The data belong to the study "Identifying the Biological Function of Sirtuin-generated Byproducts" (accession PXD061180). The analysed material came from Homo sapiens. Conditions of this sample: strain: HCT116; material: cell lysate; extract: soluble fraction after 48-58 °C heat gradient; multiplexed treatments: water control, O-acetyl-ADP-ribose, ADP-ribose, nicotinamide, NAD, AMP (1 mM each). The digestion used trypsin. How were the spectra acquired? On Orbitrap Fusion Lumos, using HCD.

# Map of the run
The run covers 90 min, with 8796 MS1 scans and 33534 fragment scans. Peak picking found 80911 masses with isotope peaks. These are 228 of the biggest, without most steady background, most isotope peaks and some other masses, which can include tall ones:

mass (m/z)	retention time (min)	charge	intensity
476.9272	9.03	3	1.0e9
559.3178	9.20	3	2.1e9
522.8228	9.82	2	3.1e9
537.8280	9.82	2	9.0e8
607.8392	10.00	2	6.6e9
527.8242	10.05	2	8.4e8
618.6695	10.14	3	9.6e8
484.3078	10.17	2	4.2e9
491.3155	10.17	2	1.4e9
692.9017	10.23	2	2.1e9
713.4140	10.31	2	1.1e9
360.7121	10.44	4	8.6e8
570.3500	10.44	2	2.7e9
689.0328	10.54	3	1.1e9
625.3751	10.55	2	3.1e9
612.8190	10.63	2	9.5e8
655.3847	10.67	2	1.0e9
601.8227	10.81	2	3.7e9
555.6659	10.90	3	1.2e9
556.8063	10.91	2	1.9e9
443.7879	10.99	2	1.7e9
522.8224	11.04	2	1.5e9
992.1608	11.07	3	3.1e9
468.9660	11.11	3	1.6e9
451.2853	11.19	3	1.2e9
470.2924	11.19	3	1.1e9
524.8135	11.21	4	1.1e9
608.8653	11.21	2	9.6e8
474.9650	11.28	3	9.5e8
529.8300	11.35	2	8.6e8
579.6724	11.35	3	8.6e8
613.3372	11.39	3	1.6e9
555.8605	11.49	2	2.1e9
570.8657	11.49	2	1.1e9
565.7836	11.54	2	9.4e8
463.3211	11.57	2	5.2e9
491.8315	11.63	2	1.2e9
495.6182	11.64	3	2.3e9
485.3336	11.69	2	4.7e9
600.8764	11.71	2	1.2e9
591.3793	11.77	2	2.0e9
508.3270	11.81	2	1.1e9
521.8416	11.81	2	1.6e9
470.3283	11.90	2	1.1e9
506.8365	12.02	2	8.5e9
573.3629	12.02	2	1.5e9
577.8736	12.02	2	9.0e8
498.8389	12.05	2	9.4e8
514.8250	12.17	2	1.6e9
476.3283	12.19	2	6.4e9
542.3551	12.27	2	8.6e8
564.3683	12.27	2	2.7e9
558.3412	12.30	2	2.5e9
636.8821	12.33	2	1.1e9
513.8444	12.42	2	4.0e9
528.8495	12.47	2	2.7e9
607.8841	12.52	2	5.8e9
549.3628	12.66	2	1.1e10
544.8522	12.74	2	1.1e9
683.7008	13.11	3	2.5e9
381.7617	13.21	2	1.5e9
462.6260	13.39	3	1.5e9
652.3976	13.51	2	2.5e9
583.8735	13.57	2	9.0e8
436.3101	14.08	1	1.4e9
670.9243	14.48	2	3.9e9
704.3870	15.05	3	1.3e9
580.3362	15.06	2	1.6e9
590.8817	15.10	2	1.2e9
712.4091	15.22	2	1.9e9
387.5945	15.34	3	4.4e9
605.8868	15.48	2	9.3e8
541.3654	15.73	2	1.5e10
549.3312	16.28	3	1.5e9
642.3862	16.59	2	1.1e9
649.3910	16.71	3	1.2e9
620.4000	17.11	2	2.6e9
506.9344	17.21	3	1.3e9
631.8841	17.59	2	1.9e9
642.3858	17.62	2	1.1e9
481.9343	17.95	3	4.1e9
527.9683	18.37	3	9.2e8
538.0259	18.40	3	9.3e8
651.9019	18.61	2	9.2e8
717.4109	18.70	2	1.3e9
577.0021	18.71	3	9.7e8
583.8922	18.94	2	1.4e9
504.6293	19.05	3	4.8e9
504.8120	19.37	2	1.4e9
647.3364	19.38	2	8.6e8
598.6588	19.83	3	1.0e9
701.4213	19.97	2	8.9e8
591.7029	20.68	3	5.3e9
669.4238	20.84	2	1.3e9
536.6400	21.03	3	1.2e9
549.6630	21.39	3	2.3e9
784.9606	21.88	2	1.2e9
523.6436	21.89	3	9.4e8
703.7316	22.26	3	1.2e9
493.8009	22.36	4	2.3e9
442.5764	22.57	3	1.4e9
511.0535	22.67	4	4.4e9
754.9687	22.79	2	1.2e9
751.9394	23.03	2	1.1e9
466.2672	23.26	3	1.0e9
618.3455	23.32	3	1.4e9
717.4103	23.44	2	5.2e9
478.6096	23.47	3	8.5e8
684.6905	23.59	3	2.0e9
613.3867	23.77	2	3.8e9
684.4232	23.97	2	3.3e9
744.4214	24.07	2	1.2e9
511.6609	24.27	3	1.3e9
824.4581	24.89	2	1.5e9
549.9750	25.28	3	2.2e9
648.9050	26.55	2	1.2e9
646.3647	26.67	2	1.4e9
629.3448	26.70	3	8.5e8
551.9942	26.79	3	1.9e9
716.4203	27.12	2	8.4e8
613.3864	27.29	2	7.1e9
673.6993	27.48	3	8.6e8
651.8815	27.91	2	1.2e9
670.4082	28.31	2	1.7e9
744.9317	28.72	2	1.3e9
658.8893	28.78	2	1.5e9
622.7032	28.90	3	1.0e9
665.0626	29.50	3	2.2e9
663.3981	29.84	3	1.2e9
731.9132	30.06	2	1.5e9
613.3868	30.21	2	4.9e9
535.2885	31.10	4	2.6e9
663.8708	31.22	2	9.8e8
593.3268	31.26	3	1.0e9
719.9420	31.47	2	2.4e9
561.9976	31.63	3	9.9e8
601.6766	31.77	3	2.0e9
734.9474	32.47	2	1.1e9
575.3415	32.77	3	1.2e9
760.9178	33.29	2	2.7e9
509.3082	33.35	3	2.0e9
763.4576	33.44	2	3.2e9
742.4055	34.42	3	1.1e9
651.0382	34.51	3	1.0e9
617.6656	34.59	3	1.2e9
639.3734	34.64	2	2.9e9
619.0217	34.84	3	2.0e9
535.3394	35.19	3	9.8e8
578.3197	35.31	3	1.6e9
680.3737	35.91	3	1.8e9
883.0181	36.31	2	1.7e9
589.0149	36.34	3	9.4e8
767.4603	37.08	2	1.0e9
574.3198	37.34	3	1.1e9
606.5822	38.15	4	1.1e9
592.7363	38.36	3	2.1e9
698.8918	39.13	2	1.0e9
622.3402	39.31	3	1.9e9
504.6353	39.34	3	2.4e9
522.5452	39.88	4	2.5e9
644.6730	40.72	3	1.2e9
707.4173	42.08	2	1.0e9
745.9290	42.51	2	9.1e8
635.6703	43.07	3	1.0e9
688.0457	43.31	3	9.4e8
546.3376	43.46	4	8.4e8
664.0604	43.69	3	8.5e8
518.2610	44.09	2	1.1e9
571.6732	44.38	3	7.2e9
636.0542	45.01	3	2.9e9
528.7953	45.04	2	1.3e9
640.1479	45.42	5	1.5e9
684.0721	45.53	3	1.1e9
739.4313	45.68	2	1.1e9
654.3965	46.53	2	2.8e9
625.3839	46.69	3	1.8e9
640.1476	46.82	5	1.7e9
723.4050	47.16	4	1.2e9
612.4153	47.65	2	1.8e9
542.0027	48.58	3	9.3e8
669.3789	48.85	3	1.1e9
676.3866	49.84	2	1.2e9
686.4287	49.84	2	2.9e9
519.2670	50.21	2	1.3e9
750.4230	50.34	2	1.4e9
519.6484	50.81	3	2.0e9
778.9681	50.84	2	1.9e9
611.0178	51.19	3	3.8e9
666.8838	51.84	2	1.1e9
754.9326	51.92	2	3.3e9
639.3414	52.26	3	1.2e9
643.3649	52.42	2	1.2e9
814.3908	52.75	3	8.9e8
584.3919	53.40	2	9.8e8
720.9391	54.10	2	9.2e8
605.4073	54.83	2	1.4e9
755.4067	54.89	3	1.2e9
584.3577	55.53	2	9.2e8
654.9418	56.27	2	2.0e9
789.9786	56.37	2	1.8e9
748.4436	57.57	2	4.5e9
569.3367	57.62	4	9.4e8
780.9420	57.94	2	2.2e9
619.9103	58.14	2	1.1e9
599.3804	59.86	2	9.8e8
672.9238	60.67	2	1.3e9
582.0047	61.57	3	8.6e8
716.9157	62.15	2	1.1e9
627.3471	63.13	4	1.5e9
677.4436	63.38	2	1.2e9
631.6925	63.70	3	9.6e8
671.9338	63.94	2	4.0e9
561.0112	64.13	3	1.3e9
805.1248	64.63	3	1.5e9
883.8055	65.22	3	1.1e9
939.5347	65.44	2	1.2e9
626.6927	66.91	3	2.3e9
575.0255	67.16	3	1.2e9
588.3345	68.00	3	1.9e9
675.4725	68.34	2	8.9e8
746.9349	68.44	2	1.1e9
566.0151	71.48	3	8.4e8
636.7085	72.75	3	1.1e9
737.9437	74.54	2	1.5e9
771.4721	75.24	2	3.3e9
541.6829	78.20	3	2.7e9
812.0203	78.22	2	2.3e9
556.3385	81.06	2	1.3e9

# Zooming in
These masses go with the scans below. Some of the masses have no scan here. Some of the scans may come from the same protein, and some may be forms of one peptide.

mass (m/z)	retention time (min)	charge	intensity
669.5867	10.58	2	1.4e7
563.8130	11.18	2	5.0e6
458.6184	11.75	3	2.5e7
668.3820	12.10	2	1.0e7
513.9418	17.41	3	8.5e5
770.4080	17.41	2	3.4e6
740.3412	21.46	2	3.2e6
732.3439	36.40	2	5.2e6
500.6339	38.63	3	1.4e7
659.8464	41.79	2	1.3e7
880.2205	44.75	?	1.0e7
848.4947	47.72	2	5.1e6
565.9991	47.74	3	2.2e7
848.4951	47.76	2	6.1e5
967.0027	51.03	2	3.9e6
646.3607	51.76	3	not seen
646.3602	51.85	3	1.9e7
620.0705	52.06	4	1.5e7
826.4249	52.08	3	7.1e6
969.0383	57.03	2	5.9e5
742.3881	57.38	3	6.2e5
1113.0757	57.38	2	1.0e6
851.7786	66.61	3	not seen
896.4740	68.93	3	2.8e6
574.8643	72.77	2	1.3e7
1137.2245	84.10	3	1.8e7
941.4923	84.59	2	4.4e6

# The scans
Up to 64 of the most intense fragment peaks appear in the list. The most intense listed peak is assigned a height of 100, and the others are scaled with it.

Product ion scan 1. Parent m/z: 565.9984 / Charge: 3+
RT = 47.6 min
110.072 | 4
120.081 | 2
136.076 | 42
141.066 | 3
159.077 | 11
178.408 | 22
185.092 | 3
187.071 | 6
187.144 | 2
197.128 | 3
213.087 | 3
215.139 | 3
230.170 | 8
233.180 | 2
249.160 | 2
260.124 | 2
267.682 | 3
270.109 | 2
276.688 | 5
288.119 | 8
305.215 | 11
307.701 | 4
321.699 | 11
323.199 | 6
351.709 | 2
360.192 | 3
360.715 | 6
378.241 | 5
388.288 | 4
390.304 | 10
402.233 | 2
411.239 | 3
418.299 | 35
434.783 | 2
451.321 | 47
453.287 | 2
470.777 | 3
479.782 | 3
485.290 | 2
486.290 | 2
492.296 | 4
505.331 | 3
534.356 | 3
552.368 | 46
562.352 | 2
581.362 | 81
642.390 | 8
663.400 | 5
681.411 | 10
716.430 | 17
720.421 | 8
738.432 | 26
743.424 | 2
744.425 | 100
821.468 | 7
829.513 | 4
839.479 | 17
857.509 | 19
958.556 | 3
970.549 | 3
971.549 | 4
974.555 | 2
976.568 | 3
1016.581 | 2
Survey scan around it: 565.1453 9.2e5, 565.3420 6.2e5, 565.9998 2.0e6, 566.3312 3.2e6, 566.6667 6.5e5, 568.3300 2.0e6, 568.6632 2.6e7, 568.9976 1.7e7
Proposed peptide: [+304.2071]-IYYITGETK[+304.2071], 99%
Assigned peaks: y1+ (451.321) | y2+ (552.368) | y2++ (276.688) | y3+ (681.411) | y4+ (738.432) | y5+ (839.479) | b1+ (418.299) | b2+ (581.362) | b3+ (744.425) | b4+ (857.509) | b5+ (958.556) | y2-H2O+ (534.356) | y2-H2O++ (267.682) | y3-H2O+ (663.400) | y4-H2O+ (720.421) | y4-H2O++ (360.715) | y5-H2O+ (821.468) | y5-H2O++ (411.239) | a1+ (390.304) | a3+ (716.430) | a4+ (829.513) | int(TG-H2O) (141.066) | int(TG) (159.077) | int(GE) (187.071) | int(IT-CO) (187.144) | int(IT-H2O) (197.128) | int(IT) (215.139) | int(TGE-H2O) (270.109) | int(TGE) (288.119) | imm(Y) (136.076) | tag ion (305.215)

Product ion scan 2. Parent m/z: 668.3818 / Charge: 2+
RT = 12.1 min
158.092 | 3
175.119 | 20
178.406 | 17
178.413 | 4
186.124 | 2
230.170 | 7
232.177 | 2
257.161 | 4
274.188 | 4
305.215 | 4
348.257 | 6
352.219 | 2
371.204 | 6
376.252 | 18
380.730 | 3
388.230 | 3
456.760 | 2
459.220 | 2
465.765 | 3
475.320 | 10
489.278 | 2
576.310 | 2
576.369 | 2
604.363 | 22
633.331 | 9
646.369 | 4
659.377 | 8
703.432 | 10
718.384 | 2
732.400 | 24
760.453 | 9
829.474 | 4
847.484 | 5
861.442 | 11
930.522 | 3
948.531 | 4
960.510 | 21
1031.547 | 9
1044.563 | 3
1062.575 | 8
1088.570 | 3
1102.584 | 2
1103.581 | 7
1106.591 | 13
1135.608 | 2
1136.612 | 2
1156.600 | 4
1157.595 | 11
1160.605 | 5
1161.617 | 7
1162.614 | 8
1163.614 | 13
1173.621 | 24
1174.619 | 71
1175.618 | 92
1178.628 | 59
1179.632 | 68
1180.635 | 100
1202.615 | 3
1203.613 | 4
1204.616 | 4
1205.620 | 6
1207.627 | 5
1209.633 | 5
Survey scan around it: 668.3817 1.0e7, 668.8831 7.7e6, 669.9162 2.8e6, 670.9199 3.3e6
Proposed peptide: [+304.2071]-AVEVGSTNVR, 99%
Assigned peaks: y1+ (175.119) | y2+ (274.188) | y3+ (388.230) | y4+ (489.278) | y5+ (576.310) | y6+ (633.331) | y7+ (732.400) | y8+ (861.442) | y9+ (960.510) | b1+ (376.252) | b2+ (475.320) | b3+ (604.363) | b4+ (703.432) | b5+ (760.453) | b6+ (847.484) | b7+ (948.531) | b8+ (1062.575) | y1-NH3+ (158.092) | y2-NH3+ (257.161) | y3-NH3+ (371.204) | b6-H2O+ (829.474) | b7-H2O+ (930.522) | b8-H2O+ (1044.563) | a1+ (348.257) | a3+ (576.369) | precursor-H2O++ (659.377) | tag ion (305.215)

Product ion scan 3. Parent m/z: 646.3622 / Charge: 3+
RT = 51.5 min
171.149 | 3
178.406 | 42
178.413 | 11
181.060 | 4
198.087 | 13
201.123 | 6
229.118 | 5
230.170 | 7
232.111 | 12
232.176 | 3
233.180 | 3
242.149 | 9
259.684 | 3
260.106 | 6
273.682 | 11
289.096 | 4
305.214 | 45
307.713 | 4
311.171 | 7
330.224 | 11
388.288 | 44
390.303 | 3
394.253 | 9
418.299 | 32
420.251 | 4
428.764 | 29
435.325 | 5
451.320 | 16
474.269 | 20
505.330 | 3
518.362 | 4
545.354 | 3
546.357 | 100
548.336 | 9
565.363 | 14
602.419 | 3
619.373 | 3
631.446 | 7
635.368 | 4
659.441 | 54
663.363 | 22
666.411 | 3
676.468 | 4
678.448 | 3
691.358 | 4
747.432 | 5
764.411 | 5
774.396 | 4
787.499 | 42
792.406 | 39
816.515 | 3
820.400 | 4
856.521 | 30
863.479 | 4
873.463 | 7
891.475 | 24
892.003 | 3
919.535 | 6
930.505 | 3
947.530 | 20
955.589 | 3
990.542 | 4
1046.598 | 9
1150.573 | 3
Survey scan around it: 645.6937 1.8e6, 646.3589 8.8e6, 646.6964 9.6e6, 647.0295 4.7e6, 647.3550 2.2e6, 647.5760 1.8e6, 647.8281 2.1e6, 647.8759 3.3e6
Proposed peptide: [+304.2071]-LQIQC[+57.0215]VVEDD[-18.0106]K[+304.2071], 70% / [+304.2071]-LQIQC[+57.0215]VVED[-18.0106]DK[+304.2071], 20%
The doubt is over which residue is modified.
Assigned peaks (best match): y1+ (451.320) | y2+ (548.336) | y3+ (663.363) | y4+ (792.406) | y5+ (891.475) | y6+ (990.542) | y7+ (1150.573) | b1+ (418.299) | b2+ (546.357) | b3+ (659.441) | b4+ (787.499) | b5+ (947.530) | b6+ (1046.598) | y4-H2O+ (774.396) | y5-H2O+ (873.463) | b5-NH3+ (930.505) | a1+ (390.303) | a2+ (518.362) | a3+ (631.446) | a5+ (919.535) | int(VE-CO) (201.123) | int(VE) (229.118) | int(C[+57.0215]V-CO) (232.111) | int(QI) (242.149) | int(C[+57.0215]V) (260.106) | int(QC[+57.0215]) (289.096) | tag ion (305.214)

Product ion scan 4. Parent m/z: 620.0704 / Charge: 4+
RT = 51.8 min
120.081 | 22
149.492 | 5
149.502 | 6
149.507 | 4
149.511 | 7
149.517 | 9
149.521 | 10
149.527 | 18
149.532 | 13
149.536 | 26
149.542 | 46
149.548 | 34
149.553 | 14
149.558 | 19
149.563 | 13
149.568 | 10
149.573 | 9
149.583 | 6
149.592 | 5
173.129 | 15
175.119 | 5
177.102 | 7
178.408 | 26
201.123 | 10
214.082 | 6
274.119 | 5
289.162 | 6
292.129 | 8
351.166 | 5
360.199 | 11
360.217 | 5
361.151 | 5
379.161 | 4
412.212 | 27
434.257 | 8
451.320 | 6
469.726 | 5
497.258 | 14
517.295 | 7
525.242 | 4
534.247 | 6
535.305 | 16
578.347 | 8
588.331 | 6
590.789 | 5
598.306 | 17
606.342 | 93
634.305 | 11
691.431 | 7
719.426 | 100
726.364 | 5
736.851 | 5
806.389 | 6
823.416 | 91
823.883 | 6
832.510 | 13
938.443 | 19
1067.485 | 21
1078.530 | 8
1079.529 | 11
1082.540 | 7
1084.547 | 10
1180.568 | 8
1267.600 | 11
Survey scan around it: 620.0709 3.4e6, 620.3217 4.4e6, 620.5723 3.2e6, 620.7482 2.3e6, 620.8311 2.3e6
Proposed peptide: [+304.2071]-ETALLSSGFSLEDPQTHANR, 99%
Assigned peaks: y1+ (175.119) | y2+ (289.162) | y3+ (360.199) | y4+ (497.258) | y5+ (598.306) | y6+ (726.364) | y7+ (823.416) | y7++ (412.212) | y8+ (938.443) | y8++ (469.726) | y9+ (1067.485) | y9++ (534.247) | y10+ (1180.568) | y10++ (590.789) | y11+ (1267.600) | y11++ (634.305) | b1+ (434.257) | b2+ (535.305) | b3+ (606.342) | b4+ (719.426) | b5+ (832.510) | y7-NH3+ (806.389) | y9-H2O++ (525.242) | b2-H2O+ (517.295) | b3-H2O+ (588.331) | a3+ (578.347) | a4+ (691.431) | int(LS-CO) (173.129) | int(LS) (201.123) | int(SGF-H2O) (274.119) | int(SGF) (292.129) | int(SSGF) (379.161) | imm(F) (120.081)

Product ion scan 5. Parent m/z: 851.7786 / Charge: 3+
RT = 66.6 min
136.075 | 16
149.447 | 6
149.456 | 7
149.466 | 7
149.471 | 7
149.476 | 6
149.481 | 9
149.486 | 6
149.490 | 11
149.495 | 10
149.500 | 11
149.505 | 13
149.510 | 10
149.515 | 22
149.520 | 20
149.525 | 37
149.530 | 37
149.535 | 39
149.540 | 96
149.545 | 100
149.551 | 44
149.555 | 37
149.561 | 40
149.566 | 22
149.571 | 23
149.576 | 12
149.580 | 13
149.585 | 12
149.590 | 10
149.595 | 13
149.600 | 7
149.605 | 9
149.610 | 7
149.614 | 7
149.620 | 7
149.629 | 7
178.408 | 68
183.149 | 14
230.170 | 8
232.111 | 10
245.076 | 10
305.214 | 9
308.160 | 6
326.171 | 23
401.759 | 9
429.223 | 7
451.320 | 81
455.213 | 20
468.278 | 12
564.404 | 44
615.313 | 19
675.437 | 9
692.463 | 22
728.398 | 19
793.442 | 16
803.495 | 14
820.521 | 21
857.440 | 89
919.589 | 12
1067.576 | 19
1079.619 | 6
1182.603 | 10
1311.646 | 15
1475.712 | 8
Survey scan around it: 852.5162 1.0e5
Proposed peptide: [+304.2071]-YM[+15.9949]IEPIDEYC[+57.0215]VQQLK[+304.2071], 99%
Assigned peaks: y1+ (451.320) | y2+ (564.404) | y3+ (692.463) | y4+ (820.521) | y5+ (919.589) | y6+ (1079.619) | b1+ (468.278) | b2+ (615.313) | b3+ (728.398) | b4+ (857.440) | b6+ (1067.576) | b7+ (1182.603) | b8+ (1311.646) | y3-NH3+ (675.437) | y4-NH3+ (803.495) | b4-CH4SO+ (793.442) | int(PID) (326.171) | int(EPID) (455.213) | imm(Y) (136.075) | tag ion (305.214)

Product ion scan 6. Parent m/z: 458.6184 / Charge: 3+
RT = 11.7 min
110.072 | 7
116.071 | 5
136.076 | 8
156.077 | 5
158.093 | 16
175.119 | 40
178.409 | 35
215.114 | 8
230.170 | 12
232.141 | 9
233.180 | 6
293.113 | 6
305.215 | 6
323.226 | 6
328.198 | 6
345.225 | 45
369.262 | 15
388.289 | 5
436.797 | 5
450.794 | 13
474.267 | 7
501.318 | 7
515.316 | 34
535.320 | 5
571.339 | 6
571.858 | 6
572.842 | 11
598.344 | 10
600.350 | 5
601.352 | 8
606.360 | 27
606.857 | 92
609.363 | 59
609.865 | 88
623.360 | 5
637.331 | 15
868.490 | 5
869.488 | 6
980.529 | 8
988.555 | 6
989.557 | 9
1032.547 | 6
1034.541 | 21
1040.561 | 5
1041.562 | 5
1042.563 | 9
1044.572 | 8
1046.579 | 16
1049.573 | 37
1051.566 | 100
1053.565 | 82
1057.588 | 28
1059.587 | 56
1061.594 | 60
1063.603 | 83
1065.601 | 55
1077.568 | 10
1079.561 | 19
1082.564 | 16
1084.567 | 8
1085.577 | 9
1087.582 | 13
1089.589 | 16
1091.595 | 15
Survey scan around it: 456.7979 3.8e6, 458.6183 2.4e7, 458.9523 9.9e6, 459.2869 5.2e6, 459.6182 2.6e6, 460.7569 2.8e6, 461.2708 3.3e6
Proposed peptide: none found

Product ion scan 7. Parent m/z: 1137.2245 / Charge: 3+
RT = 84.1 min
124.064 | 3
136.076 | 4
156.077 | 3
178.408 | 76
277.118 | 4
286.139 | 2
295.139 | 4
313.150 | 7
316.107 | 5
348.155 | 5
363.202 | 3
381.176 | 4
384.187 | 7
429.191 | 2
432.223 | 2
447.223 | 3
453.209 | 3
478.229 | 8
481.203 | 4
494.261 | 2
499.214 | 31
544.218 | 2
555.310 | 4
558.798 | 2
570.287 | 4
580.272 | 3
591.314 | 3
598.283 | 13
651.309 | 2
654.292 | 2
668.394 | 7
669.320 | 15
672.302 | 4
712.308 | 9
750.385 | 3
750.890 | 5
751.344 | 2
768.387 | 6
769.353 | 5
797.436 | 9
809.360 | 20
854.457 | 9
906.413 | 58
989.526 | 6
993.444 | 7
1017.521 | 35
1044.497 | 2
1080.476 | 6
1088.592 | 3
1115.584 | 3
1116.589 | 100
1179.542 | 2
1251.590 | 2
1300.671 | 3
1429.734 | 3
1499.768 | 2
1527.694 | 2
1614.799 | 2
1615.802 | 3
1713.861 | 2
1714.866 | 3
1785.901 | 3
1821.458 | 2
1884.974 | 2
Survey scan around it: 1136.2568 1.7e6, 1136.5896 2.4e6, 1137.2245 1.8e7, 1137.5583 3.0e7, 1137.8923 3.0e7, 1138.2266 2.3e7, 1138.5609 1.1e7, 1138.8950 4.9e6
Proposed peptide: [+304.2071]-SYIEGYVPSQADVAVFEAVSSPPPADLC[+57.0215]H, 99%
Assigned peaks: y1+ (156.077) | y2+ (316.107) | y3+ (429.191) | y4+ (544.218) | y6+ (712.308) | y7+ (809.360) | y8+ (906.413) | y9+ (993.444) | y10+ (1080.476) | y11+ (1179.542) | b2+ (555.310) | b3+ (668.394) | b4+ (797.436) | b5+ (854.457) | b6+ (1017.521) | b7+ (1116.589) | b9+ (1300.671) | b11+ (1499.768) | b12+ (1614.799) | b13+ (1713.861) | a6+ (989.526) | a7+ (1088.592) | int(FE) (277.118) | int(ADV) (286.139) | int(PSQ-H2O) (295.139) | int(PSQ) (313.150) | int(FEA) (348.155) | int(PPPA) (363.202) | int(PPAD) (381.176) | int(PSQA) (384.187) | int(YVPS) (447.223) | int(PPPAD) (478.229) | int(PPADL) (494.261) | int(PSQAD) (499.214) | int(PPPADL) (591.314) | int(PSQADV) (598.283) | int(PPADLC[+57.0215]) (654.292) | imm(Y) (136.076) | b12+ iso1 (1615.802) | b13+ iso1 (1714.866)

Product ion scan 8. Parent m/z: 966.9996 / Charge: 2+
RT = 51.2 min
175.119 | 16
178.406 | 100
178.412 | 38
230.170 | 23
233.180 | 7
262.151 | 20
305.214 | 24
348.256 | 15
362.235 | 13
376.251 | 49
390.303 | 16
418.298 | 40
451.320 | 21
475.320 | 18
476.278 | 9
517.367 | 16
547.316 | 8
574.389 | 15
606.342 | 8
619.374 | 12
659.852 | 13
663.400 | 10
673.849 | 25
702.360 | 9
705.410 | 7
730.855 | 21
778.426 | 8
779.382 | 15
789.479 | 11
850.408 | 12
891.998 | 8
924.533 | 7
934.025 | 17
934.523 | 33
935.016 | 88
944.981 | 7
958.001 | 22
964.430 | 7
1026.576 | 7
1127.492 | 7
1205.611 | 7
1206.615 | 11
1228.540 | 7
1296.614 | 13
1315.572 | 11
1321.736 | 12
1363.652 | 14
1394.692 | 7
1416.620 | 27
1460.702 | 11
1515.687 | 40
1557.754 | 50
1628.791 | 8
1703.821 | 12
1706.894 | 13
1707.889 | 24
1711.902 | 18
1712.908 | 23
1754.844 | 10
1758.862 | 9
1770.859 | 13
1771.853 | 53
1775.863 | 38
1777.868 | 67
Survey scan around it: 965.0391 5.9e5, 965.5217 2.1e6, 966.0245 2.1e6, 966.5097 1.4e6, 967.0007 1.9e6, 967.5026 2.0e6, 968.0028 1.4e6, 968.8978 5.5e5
Proposed peptide: [+304.2071]-IVTSTYGWTANMER, 90%
Assigned peaks: y1+ (175.119) | y8+ (964.430) | y9+ (1127.492) | y10+ (1228.540) | y11+ (1315.572) | y12+ (1416.620) | y13+ (1515.687) | b1+ (418.298) | b2+ (517.367) | b7+ (1026.576) | b13+ (1758.862) | a1+ (390.303) | tag ion (305.214)

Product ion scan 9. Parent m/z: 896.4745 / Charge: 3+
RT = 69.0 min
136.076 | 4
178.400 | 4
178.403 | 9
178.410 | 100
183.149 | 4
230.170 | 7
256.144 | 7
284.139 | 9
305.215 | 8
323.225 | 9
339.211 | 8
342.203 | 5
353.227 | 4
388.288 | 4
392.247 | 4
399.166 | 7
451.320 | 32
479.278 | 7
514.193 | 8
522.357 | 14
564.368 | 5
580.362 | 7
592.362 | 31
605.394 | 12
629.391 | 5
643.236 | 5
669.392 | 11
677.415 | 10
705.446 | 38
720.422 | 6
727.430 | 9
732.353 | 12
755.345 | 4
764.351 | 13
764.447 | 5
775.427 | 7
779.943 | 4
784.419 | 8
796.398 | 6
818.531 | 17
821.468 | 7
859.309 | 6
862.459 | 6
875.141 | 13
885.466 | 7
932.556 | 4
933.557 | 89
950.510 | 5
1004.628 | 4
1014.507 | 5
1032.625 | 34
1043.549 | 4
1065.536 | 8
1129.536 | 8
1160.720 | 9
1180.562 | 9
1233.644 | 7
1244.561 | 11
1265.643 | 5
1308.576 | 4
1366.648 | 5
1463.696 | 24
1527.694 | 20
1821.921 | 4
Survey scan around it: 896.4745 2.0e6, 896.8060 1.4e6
Proposed peptide: SSILLDVK[+304.2071]PWDDETDM[+15.9949]AK[+304.2071], 99%
Assigned peaks: y1+ (451.320) | y2+ (522.357) | y3+ (669.392) | y4+ (784.419) | y5+ (885.466) | y6+ (1014.507) | y7+ (1129.536) | y8+ (1244.561) | y10+ (1527.694) | y10++ (764.351) | b8+ (1160.720) | b9++ (629.391) | b11++ (779.943) | y3-CH4SO+ (605.394) | y4-CH4SO+ (720.422) | y5-CH4SO+ (821.468) | y6-CH4SO+ (950.510) | y7-CH4SO+ (1065.536) | y8-CH4SO+ (1180.562) | y9-CH4SO+ (1366.648) | y10-CH4SO+ (1463.696) | y10-CH4SO++ (732.353) | y10-H2O++ (755.345) | precursor-CH4SO+++ (875.141) | tag ion (305.215)

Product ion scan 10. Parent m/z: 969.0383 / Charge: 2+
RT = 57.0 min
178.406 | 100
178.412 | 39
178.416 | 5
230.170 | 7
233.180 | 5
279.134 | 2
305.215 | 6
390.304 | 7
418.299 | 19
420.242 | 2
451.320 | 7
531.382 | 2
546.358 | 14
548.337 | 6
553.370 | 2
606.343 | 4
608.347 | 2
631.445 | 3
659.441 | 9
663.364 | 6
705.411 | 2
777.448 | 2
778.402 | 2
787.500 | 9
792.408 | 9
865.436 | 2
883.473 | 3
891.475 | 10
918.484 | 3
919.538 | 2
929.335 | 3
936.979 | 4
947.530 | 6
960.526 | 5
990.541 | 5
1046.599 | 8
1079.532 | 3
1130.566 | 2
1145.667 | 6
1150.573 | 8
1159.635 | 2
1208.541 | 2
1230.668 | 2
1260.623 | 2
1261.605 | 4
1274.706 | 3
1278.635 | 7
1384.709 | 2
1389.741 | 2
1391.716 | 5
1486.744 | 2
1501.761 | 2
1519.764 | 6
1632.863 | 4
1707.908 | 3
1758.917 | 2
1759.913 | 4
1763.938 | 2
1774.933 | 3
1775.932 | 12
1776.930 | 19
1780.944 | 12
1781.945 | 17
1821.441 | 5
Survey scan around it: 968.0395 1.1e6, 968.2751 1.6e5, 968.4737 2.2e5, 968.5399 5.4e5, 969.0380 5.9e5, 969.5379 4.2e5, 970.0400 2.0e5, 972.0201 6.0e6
Proposed peptide: [+304.2071]-LQIQC[+57.0215]VVEDD[-18.0106]K[+304.2071], 90%
Assigned peaks: y1+ (451.320) | y2+ (548.337) | y3+ (663.364) | y4+ (792.408) | y5+ (891.475) | y6+ (990.541) | y7+ (1150.573) | y8+ (1278.635) | y9+ (1391.716) | y10+ (1519.764) | b1+ (418.299) | b2+ (546.358) | b3+ (659.441) | b4+ (787.500) | b5+ (947.530) | b6+ (1046.599) | b7+ (1145.667) | b8+ (1274.706) | b9+ (1389.741) | b10+ (1486.744) | y8-H2O+ (1260.623) | y8-NH3+ (1261.605) | y10-H2O+ (1501.761) | a1+ (390.304) | a3+ (631.445) | a5+ (919.538) | precursor-NH3++ (960.526) | tag ion (305.215)

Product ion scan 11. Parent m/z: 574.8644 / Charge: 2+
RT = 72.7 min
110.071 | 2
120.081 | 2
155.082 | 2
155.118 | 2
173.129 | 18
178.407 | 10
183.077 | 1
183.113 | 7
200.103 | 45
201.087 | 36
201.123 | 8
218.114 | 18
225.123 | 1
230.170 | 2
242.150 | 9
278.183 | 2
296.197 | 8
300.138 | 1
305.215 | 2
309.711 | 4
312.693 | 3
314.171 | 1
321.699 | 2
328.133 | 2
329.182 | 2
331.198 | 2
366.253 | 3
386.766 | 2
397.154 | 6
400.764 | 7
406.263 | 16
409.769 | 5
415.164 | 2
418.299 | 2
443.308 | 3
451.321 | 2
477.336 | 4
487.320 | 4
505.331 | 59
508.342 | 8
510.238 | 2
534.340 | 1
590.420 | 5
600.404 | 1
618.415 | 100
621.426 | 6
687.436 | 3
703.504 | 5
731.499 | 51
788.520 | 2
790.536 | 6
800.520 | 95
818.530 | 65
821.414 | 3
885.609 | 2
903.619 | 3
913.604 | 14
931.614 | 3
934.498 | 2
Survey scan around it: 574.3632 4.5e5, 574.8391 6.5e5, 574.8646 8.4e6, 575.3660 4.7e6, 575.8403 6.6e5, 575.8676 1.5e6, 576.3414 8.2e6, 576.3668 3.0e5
Proposed peptide: [+304.2071]-TVLLSIQA, 65% / [+304.2071]-TVLLSLQA, 30%
I/L variants: identical fragment masses.
Assigned peaks (best match): y2+ (218.114) | y3+ (331.198) | b1+ (406.263) | b2+ (505.331) | b3+ (618.415) | b4+ (731.499) | b5+ (818.530) | b6+ (931.614) | y2-H2O+ (200.103) | y2-NH3+ (201.087) | y3-NH3+ (314.171) | b2-H2O+ (487.320) | b3-H2O+ (600.404) | b5-H2O+ (800.520) | b6-H2O+ (913.604) | a2+ (477.336) | a3+ (590.420) | a4+ (703.504) | a5+ (790.536) | a6+ (903.619) | int(LS-CO) (173.129) | int(LS-H2O) (183.113) | int(LS) (201.123) | int(IQ) (242.150) | int(SIQ) (329.182) | tag ion (305.215)

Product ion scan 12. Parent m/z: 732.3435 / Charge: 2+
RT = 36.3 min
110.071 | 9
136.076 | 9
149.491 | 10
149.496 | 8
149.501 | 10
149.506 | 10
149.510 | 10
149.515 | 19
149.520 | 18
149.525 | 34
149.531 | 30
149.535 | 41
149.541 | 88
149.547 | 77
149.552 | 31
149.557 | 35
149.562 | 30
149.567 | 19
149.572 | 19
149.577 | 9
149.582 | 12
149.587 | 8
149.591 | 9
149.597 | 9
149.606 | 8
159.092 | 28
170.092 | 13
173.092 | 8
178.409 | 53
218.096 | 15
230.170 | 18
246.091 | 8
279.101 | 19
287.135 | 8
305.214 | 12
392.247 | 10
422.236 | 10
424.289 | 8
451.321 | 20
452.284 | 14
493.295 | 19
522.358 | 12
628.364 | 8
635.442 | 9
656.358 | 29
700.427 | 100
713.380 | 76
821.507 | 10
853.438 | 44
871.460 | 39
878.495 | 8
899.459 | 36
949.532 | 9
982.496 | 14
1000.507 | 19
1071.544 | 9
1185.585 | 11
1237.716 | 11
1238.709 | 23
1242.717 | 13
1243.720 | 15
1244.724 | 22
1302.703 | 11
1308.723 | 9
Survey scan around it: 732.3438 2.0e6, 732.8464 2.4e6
Proposed peptide: [+304.2071]-STYGWTANME, 99%
Assigned peaks: y2+ (279.101) | b1+ (392.247) | b2+ (493.295) | b3+ (656.358) | b4+ (713.380) | b5+ (899.459) | b6+ (1000.507) | b7+ (1071.544) | b8+ (1185.585) | b6-H2O+ (982.496) | a3+ (628.364) | a5+ (871.460) | int(TAN) (287.135) | imm(Y) (136.076) | imm(W) (159.092) | tag ion (305.214)

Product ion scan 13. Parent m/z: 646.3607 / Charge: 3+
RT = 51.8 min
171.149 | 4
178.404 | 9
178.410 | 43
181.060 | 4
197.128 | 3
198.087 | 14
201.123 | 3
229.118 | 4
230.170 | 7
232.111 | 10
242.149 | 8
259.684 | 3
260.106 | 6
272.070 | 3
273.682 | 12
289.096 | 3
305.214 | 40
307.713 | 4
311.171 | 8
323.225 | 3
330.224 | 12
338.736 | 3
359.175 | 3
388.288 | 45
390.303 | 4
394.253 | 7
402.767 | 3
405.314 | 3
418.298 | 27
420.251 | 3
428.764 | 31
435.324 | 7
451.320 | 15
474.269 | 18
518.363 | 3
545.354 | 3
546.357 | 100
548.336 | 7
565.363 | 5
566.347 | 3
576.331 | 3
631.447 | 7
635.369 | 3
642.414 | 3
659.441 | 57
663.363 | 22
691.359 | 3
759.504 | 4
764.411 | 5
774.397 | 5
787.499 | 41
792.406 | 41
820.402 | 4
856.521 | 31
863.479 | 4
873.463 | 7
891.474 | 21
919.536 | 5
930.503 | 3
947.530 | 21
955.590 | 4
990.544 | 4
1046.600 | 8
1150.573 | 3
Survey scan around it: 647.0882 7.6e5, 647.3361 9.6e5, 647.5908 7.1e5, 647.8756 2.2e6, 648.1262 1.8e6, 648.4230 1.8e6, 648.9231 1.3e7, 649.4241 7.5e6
The same neutral mass as scan 10, in a different charge state, but 5 min earlier. A modification may sit on another residue here, which would move the fragments between the two sites. Recurring here: scan 10's b5+, b6+, y1+, y3+, y4+, y5+, y6+ and y7+.
Proposed peptide: [+304.2071]-LQIQC[+57.0215]VVED[-18.0106]DK[+304.2071], 60% / [+304.2071]-LQIQC[+57.0215]VVEDD[-18.0106]K[+304.2071], 25%
The doubt is over which residue is modified.
Assigned peaks (best match): y1+ (451.320) | y2+ (566.347) | y3+ (663.363) | y4+ (792.406) | y5+ (891.474) | y6+ (990.544) | y7+ (1150.573) | b1+ (418.298) | b2+ (546.357) | b3+ (659.441) | b4+ (787.499) | b5+ (947.530) | b6+ (1046.600) | y2-H2O+ (548.336) | y4-H2O+ (774.397) | y5-H2O+ (873.463) | b3-NH3+ (642.414) | b5-NH3+ (930.503) | a1+ (390.303) | a2+ (518.363) | a3+ (631.447) | a4+ (759.504) | a5+ (919.536) | int(VE-CO) (201.123) | int(VE) (229.118) | int(C[+57.0215]V-CO) (232.111) | int(QI) (242.149) | int(C[+57.0215]V) (260.106) | int(QC[+57.0215]) (289.096) | int(C[+57.0215]VV) (359.175) | tag ion (305.214)

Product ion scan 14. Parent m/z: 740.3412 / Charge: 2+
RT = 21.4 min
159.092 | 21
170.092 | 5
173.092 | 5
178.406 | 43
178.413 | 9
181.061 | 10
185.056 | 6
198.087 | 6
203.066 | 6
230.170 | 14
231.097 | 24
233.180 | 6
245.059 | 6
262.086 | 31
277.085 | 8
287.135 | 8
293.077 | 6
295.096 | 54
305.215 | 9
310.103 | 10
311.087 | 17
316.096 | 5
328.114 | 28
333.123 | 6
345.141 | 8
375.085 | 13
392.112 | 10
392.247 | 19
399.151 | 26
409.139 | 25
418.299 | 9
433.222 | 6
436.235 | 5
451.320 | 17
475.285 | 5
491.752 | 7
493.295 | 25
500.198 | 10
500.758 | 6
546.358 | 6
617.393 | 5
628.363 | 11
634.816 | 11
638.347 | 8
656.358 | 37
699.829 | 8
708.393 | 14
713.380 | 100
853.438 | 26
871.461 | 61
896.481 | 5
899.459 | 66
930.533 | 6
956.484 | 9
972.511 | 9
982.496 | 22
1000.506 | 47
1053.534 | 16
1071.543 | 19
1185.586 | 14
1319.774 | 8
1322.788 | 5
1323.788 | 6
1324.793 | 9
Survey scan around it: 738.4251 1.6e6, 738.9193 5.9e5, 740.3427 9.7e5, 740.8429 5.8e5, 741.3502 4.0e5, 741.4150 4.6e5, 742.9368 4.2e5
Compared with scan 12, the neutral mass is about 16.00 Da heavier. Recurring here: scan 12's b1+, b2+, b3+, b4+, b5+, b6+, b7+ and b8+. Moved by the same mass: that scan's y2+ to 295.096.
Proposed peptide: [+304.2071]-STYGWTANM[+15.9949]E, 99%
Assigned peaks: y2+ (295.096) | y3+ (409.139) | b1+ (392.247) | b2+ (493.295) | b3+ (656.358) | b4+ (713.380) | b5+ (899.459) | b6+ (1000.506) | b7+ (1071.543) | b8+ (1185.586) | y2-CH4SO+ (231.097) | y2-H2O+ (277.085) | y3-CH4SO+ (345.141) | y3-NH3+ (392.112) | b2-H2O+ (475.285) | b3-H2O+ (638.347) | b6-H2O+ (982.496) | b7-H2O+ (1053.534) | a3+ (628.363) | a5+ (871.461) | a6+ (972.511) | int(TA) (173.092) | int(NM[+15.9949]) (262.086) | int(TAN) (287.135) | int(ANM[+15.9949]) (333.123) | imm(W) (159.092) | tag ion (305.215)

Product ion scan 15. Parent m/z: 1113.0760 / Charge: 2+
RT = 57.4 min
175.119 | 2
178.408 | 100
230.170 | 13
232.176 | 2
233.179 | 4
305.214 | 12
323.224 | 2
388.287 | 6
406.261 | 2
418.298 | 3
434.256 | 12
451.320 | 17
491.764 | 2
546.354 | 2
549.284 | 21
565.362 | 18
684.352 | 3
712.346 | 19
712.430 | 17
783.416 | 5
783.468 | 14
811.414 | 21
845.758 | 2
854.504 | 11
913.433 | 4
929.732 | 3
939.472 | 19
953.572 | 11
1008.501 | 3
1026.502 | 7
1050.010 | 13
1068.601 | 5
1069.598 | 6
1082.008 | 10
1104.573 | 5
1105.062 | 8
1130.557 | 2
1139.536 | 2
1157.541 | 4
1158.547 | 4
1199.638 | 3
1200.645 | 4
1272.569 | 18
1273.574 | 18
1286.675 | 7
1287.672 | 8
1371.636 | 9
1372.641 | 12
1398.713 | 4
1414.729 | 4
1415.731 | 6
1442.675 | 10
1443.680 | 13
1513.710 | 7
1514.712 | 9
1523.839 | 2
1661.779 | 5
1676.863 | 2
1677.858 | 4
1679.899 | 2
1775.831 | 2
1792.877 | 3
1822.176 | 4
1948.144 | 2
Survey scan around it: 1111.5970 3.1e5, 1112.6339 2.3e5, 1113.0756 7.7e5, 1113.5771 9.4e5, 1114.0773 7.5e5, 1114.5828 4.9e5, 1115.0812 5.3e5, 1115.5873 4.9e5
Proposed peptide: [+304.2071]-EDYVQSMDVAAFNK[+304.2071], 99%
Assigned peaks: y1+ (451.320) | y2+ (565.362) | y3+ (712.430) | y4+ (783.468) | y5+ (854.504) | y6+ (953.572) | y7+ (1068.601) | y8+ (1199.638) | y9+ (1286.675) | y10+ (1414.729) | y12+ (1676.863) | b1+ (434.256) | b2+ (549.284) | b3+ (712.346) | b4+ (811.414) | b5+ (939.472) | b6+ (1026.502) | b7+ (1157.541) | b8+ (1272.569) | b9+ (1371.636) | b10+ (1442.675) | b11+ (1513.710) | b6-H2O+ (1008.501) | b7-H2O+ (1139.536) | a1+ (406.261) | a3+ (684.352) | a4+ (783.416) | tag ion (305.214) | y7+ iso1 (1069.598) | b7+ iso1 (1158.547) | y8+ iso1 (1200.645) | b8+ iso1 (1273.574) | y9+ iso1 (1287.672) | b9+ iso1 (1372.641) | y10+ iso1 (1415.731) | b10+ iso1 (1443.680) | b11+ iso1 (1514.712) | y12+ iso1 (1677.858)

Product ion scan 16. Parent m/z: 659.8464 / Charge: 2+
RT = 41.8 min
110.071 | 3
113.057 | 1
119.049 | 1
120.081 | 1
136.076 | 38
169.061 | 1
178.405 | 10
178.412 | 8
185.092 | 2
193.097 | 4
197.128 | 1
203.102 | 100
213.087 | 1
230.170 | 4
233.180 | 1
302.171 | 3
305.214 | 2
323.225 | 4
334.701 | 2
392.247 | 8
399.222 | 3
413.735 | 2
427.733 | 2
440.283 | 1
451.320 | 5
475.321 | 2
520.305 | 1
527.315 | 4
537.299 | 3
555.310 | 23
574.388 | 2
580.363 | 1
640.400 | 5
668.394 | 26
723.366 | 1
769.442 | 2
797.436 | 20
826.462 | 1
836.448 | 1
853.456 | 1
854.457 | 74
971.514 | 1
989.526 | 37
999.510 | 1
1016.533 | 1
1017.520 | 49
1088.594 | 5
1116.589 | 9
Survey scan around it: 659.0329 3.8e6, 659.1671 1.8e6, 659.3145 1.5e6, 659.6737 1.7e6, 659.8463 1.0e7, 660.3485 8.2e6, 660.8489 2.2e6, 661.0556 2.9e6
Relative to scan 7, this peptide measures about 2090.97 Da lighter. Shared peaks include scan 7's b2+, b3+, b4+, b5+, b6+ and b7+.
Proposed peptide: [+304.2071]-SYIEGYVPS, 99%
Assigned peaks: y2+ (203.102) | y3+ (302.171) | b1+ (392.247) | b2+ (555.310) | b3+ (668.394) | b4+ (797.436) | b5+ (854.457) | b6+ (1017.520) | b7+ (1116.589) | y2-H2O+ (185.092) | b2-H2O+ (537.299) | b5-H2O+ (836.448) | b6-H2O+ (999.510) | a2+ (527.315) | a3+ (640.400) | a4+ (769.442) | a5+ (826.462) | a6+ (989.526) | a7+ (1088.594) | int(VP) (197.128) | imm(Y) (136.076) | tag ion (305.214)

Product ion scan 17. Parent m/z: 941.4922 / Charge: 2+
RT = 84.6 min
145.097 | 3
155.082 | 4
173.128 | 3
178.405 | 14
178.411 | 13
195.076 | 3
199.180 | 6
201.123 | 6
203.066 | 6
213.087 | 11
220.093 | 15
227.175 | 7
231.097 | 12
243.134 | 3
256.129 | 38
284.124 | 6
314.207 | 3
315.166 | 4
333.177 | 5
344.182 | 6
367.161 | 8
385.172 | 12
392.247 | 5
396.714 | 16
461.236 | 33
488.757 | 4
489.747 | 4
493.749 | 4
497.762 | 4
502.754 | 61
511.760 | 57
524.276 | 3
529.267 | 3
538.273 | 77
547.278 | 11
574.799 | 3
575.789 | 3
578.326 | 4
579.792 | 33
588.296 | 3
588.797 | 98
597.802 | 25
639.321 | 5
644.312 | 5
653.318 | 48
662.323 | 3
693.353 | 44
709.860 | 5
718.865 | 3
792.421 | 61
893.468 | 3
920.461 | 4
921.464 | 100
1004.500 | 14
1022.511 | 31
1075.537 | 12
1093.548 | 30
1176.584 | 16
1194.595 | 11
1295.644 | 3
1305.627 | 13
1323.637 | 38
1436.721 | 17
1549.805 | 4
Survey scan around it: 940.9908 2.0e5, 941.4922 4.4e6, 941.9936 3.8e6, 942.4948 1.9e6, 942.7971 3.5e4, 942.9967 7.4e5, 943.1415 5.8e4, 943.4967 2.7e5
Proposed peptide: [+304.2071]-SWDVETATELLLSN, 99%
Assigned peaks: y2+ (220.093) | y3+ (333.177) | b1+ (392.247) | b2+ (578.326) | b3+ (693.353) | b4+ (792.421) | b5+ (921.464) | b6+ (1022.511) | b7+ (1093.548) | b8+ (1194.595) | b9+ (1323.637) | b10+ (1436.721) | b11+ (1549.805) | y2-NH3+ (203.066) | y3-H2O+ (315.166) | b6-H2O+ (1004.500) | b7-H2O+ (1075.537) | b8-H2O+ (1176.584) | b9-H2O+ (1305.627) | a5+ (893.468) | a9+ (1295.644) | int(LLS) (314.207) | int(TEL) (344.182)

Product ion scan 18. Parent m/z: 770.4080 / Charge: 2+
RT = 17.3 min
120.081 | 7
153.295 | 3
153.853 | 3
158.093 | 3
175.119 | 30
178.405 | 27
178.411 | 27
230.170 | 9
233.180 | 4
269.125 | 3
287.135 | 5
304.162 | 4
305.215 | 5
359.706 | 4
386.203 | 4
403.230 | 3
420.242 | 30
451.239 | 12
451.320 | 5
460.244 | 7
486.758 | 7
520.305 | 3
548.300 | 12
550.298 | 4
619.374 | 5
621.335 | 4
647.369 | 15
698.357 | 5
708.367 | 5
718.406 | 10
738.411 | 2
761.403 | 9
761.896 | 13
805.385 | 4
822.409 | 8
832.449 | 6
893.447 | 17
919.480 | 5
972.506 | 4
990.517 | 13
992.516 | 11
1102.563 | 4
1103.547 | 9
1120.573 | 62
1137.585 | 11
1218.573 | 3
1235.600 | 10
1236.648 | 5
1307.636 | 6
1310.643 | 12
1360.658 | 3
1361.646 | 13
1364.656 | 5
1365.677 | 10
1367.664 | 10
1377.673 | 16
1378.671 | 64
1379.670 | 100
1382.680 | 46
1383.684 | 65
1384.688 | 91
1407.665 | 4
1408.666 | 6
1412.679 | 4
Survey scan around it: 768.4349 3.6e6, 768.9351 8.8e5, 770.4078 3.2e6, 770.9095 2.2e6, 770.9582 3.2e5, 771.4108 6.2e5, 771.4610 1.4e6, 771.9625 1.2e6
Proposed peptide: [+304.2071]-DQVANSAFVER, 99%
Assigned peaks: y1+ (175.119) | y2+ (304.162) | y3+ (403.230) | y4+ (550.298) | y5+ (621.335) | y6+ (708.367) | y7+ (822.409) | y8+ (893.447) | y9+ (992.516) | y10+ (1120.573) | b1+ (420.242) | b2+ (548.300) | b3+ (647.369) | b4+ (718.406) | b5+ (832.449) | b6+ (919.480) | b7+ (990.517) | b8+ (1137.585) | b9+ (1236.648) | y1-NH3+ (158.093) | y2-NH3+ (287.135) | y3-NH3+ (386.203) | y7-NH3+ (805.385) | y10-H2O+ (1102.563) | y10-NH3+ (1103.547) | b7-H2O+ (972.506) | a2+ (520.305) | a3+ (619.374) | precursor-H2O++ (761.403) | precursor-NH3++ (761.896) | imm(F) (120.081) | tag ion (305.215)

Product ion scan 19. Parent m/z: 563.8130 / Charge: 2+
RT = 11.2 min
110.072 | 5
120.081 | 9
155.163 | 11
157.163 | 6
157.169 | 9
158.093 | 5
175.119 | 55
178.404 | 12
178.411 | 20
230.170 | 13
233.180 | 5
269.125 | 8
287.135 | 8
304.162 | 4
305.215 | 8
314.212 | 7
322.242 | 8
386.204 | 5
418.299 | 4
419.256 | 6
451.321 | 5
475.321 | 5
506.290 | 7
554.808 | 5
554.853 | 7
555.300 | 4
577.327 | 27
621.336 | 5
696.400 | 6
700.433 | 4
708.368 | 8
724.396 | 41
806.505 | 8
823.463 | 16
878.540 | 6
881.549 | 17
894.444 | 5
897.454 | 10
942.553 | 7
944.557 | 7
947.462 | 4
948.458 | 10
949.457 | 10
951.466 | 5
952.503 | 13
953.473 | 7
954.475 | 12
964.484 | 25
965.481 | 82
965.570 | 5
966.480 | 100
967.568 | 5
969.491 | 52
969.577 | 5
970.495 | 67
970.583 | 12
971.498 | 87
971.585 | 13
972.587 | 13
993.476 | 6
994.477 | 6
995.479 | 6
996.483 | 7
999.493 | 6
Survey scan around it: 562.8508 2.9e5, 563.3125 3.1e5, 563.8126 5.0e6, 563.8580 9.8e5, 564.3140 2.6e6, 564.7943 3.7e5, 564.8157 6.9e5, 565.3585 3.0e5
Against scan 18, this peptide measures about 413.19 Da lighter. Recurring here: that scan's y1+, y2+, y5+ and y6+. Shifted by that mass: scan 18's b5+ to 419.256 (b1+ here), b6+ to 506.290 (b2+ here), b7+ to 577.327 (b3+ here), b8+ to 724.396 (b4+ here), b9+ to 823.463 (b5+ here).
Proposed peptide: [+304.2071]-NSAFVER, 99%
Assigned peaks: y1+ (175.119) | y2+ (304.162) | y5+ (621.336) | y6+ (708.368) | b1+ (419.256) | b2+ (506.290) | b3+ (577.327) | b4+ (724.396) | b5+ (823.463) | b6+ (952.503) | y1-NH3+ (158.093) | y2-NH3+ (287.135) | y3-NH3+ (386.204) | a4+ (696.400) | precursor-H2O++ (554.808) | precursor-NH3++ (555.300) | imm(F) (120.081) | tag ion (305.215)

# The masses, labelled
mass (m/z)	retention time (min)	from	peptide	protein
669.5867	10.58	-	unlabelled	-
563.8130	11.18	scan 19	[+304.2071]-NSAFVER	HSP90AA1 (or a close relative)
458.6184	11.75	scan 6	unlabelled	-
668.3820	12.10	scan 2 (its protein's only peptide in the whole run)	[+304.2071]-AVEVGSTNVR	PLPBP (rests on one peptide)
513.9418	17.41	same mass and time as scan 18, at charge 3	[+304.2071]-DQVANSAFVER	HSP90AA1
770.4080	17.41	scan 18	[+304.2071]-DQVANSAFVER	HSP90AA1
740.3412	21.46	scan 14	[+304.2071]-STYGWTANM[+15.9949]E	HSP90AA1 (or a close relative)
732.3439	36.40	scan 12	[+304.2071]-STYGWTANME	HSP90AA1 (or a close relative)
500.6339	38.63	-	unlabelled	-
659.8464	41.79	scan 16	[+304.2071]-SYIEGYVPS	EEF1B2
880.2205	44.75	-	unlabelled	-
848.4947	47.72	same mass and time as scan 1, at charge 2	[+304.2071]-IYYITGETK[+304.2071]	HSP90AA1 (or a close relative)
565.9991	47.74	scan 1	[+304.2071]-IYYITGETK[+304.2071]	HSP90AA1 (or a close relative)
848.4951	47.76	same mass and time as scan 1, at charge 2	[+304.2071]-IYYITGETK[+304.2071]	HSP90AA1 (or a close relative)
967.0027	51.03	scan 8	[+304.2071]-IVTSTYGWTANMER	HSP90AA1 (or a close relative)
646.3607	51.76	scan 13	[+304.2071]-LQIQC[+57.0215]VVED[-18.0106]DK[+304.2071] (site uncertain)	EEF1B2 (or a close relative)
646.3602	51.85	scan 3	[+304.2071]-LQIQC[+57.0215]VVEDD[-18.0106]K[+304.2071] (site uncertain)	EEF1B2 (or a close relative)
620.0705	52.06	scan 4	[+304.2071]-ETALLSSGFSLEDPQTHANR	HSP90AA1
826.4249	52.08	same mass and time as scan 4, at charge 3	[+304.2071]-ETALLSSGFSLEDPQTHANR	HSP90AA1
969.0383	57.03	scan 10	[+304.2071]-LQIQC[+57.0215]VVEDD[-18.0106]K[+304.2071]	EEF1B2 (or a close relative)
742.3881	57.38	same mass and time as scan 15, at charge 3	[+304.2071]-EDYVQSMDVAAFNK[+304.2071]	EEF1B2
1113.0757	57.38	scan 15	[+304.2071]-EDYVQSMDVAAFNK[+304.2071]	EEF1B2
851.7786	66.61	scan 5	[+304.2071]-YM[+15.9949]IEPIDEYC[+57.0215]VQQLK[+304.2071]	HSP90AA1
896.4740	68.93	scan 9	SSILLDVK[+304.2071]PWDDETDM[+15.9949]AK[+304.2071]	EEF1B2
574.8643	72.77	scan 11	[+304.2071]-TVLLSIQA (I or L uncertain)	UBE2K (or a close relative)
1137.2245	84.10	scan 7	[+304.2071]-SYIEGYVPSQADVAVFEAVSSPPPADLC[+57.0215]H	EEF1B2
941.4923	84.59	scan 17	[+304.2071]-SWDVETATELLLSN	UBE2K

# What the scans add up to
- Scans 1, 4, 5, 8, 12, 14, 18 and 19: 7 peptides of Heat shock protein HSP 90-alpha (HSP90AA1, P07900). These scans cover residues 491-510, 520-534, 599-612 and 668-687 of its 732 residues. 4 of the peptides could also come from a close relative.
- Scans 3, 7, 9, 10, 13, 15 and 16: 5 peptides of Elongation factor 1-beta (EEF1B2, P24534). These scans cover residues 23-51, 140-157, 187-197 and 211-224 of its 225 residues. 1 of the peptides could also come from a close relative.
- Scans 11 and 17: 2 peptides of Ubiquitin-conjugating enzyme E2 K (UBE2K, P61086). These scans cover residues 108-115 and 187-200 of its 200 residues. 1 of the peptides could also come from a close relative.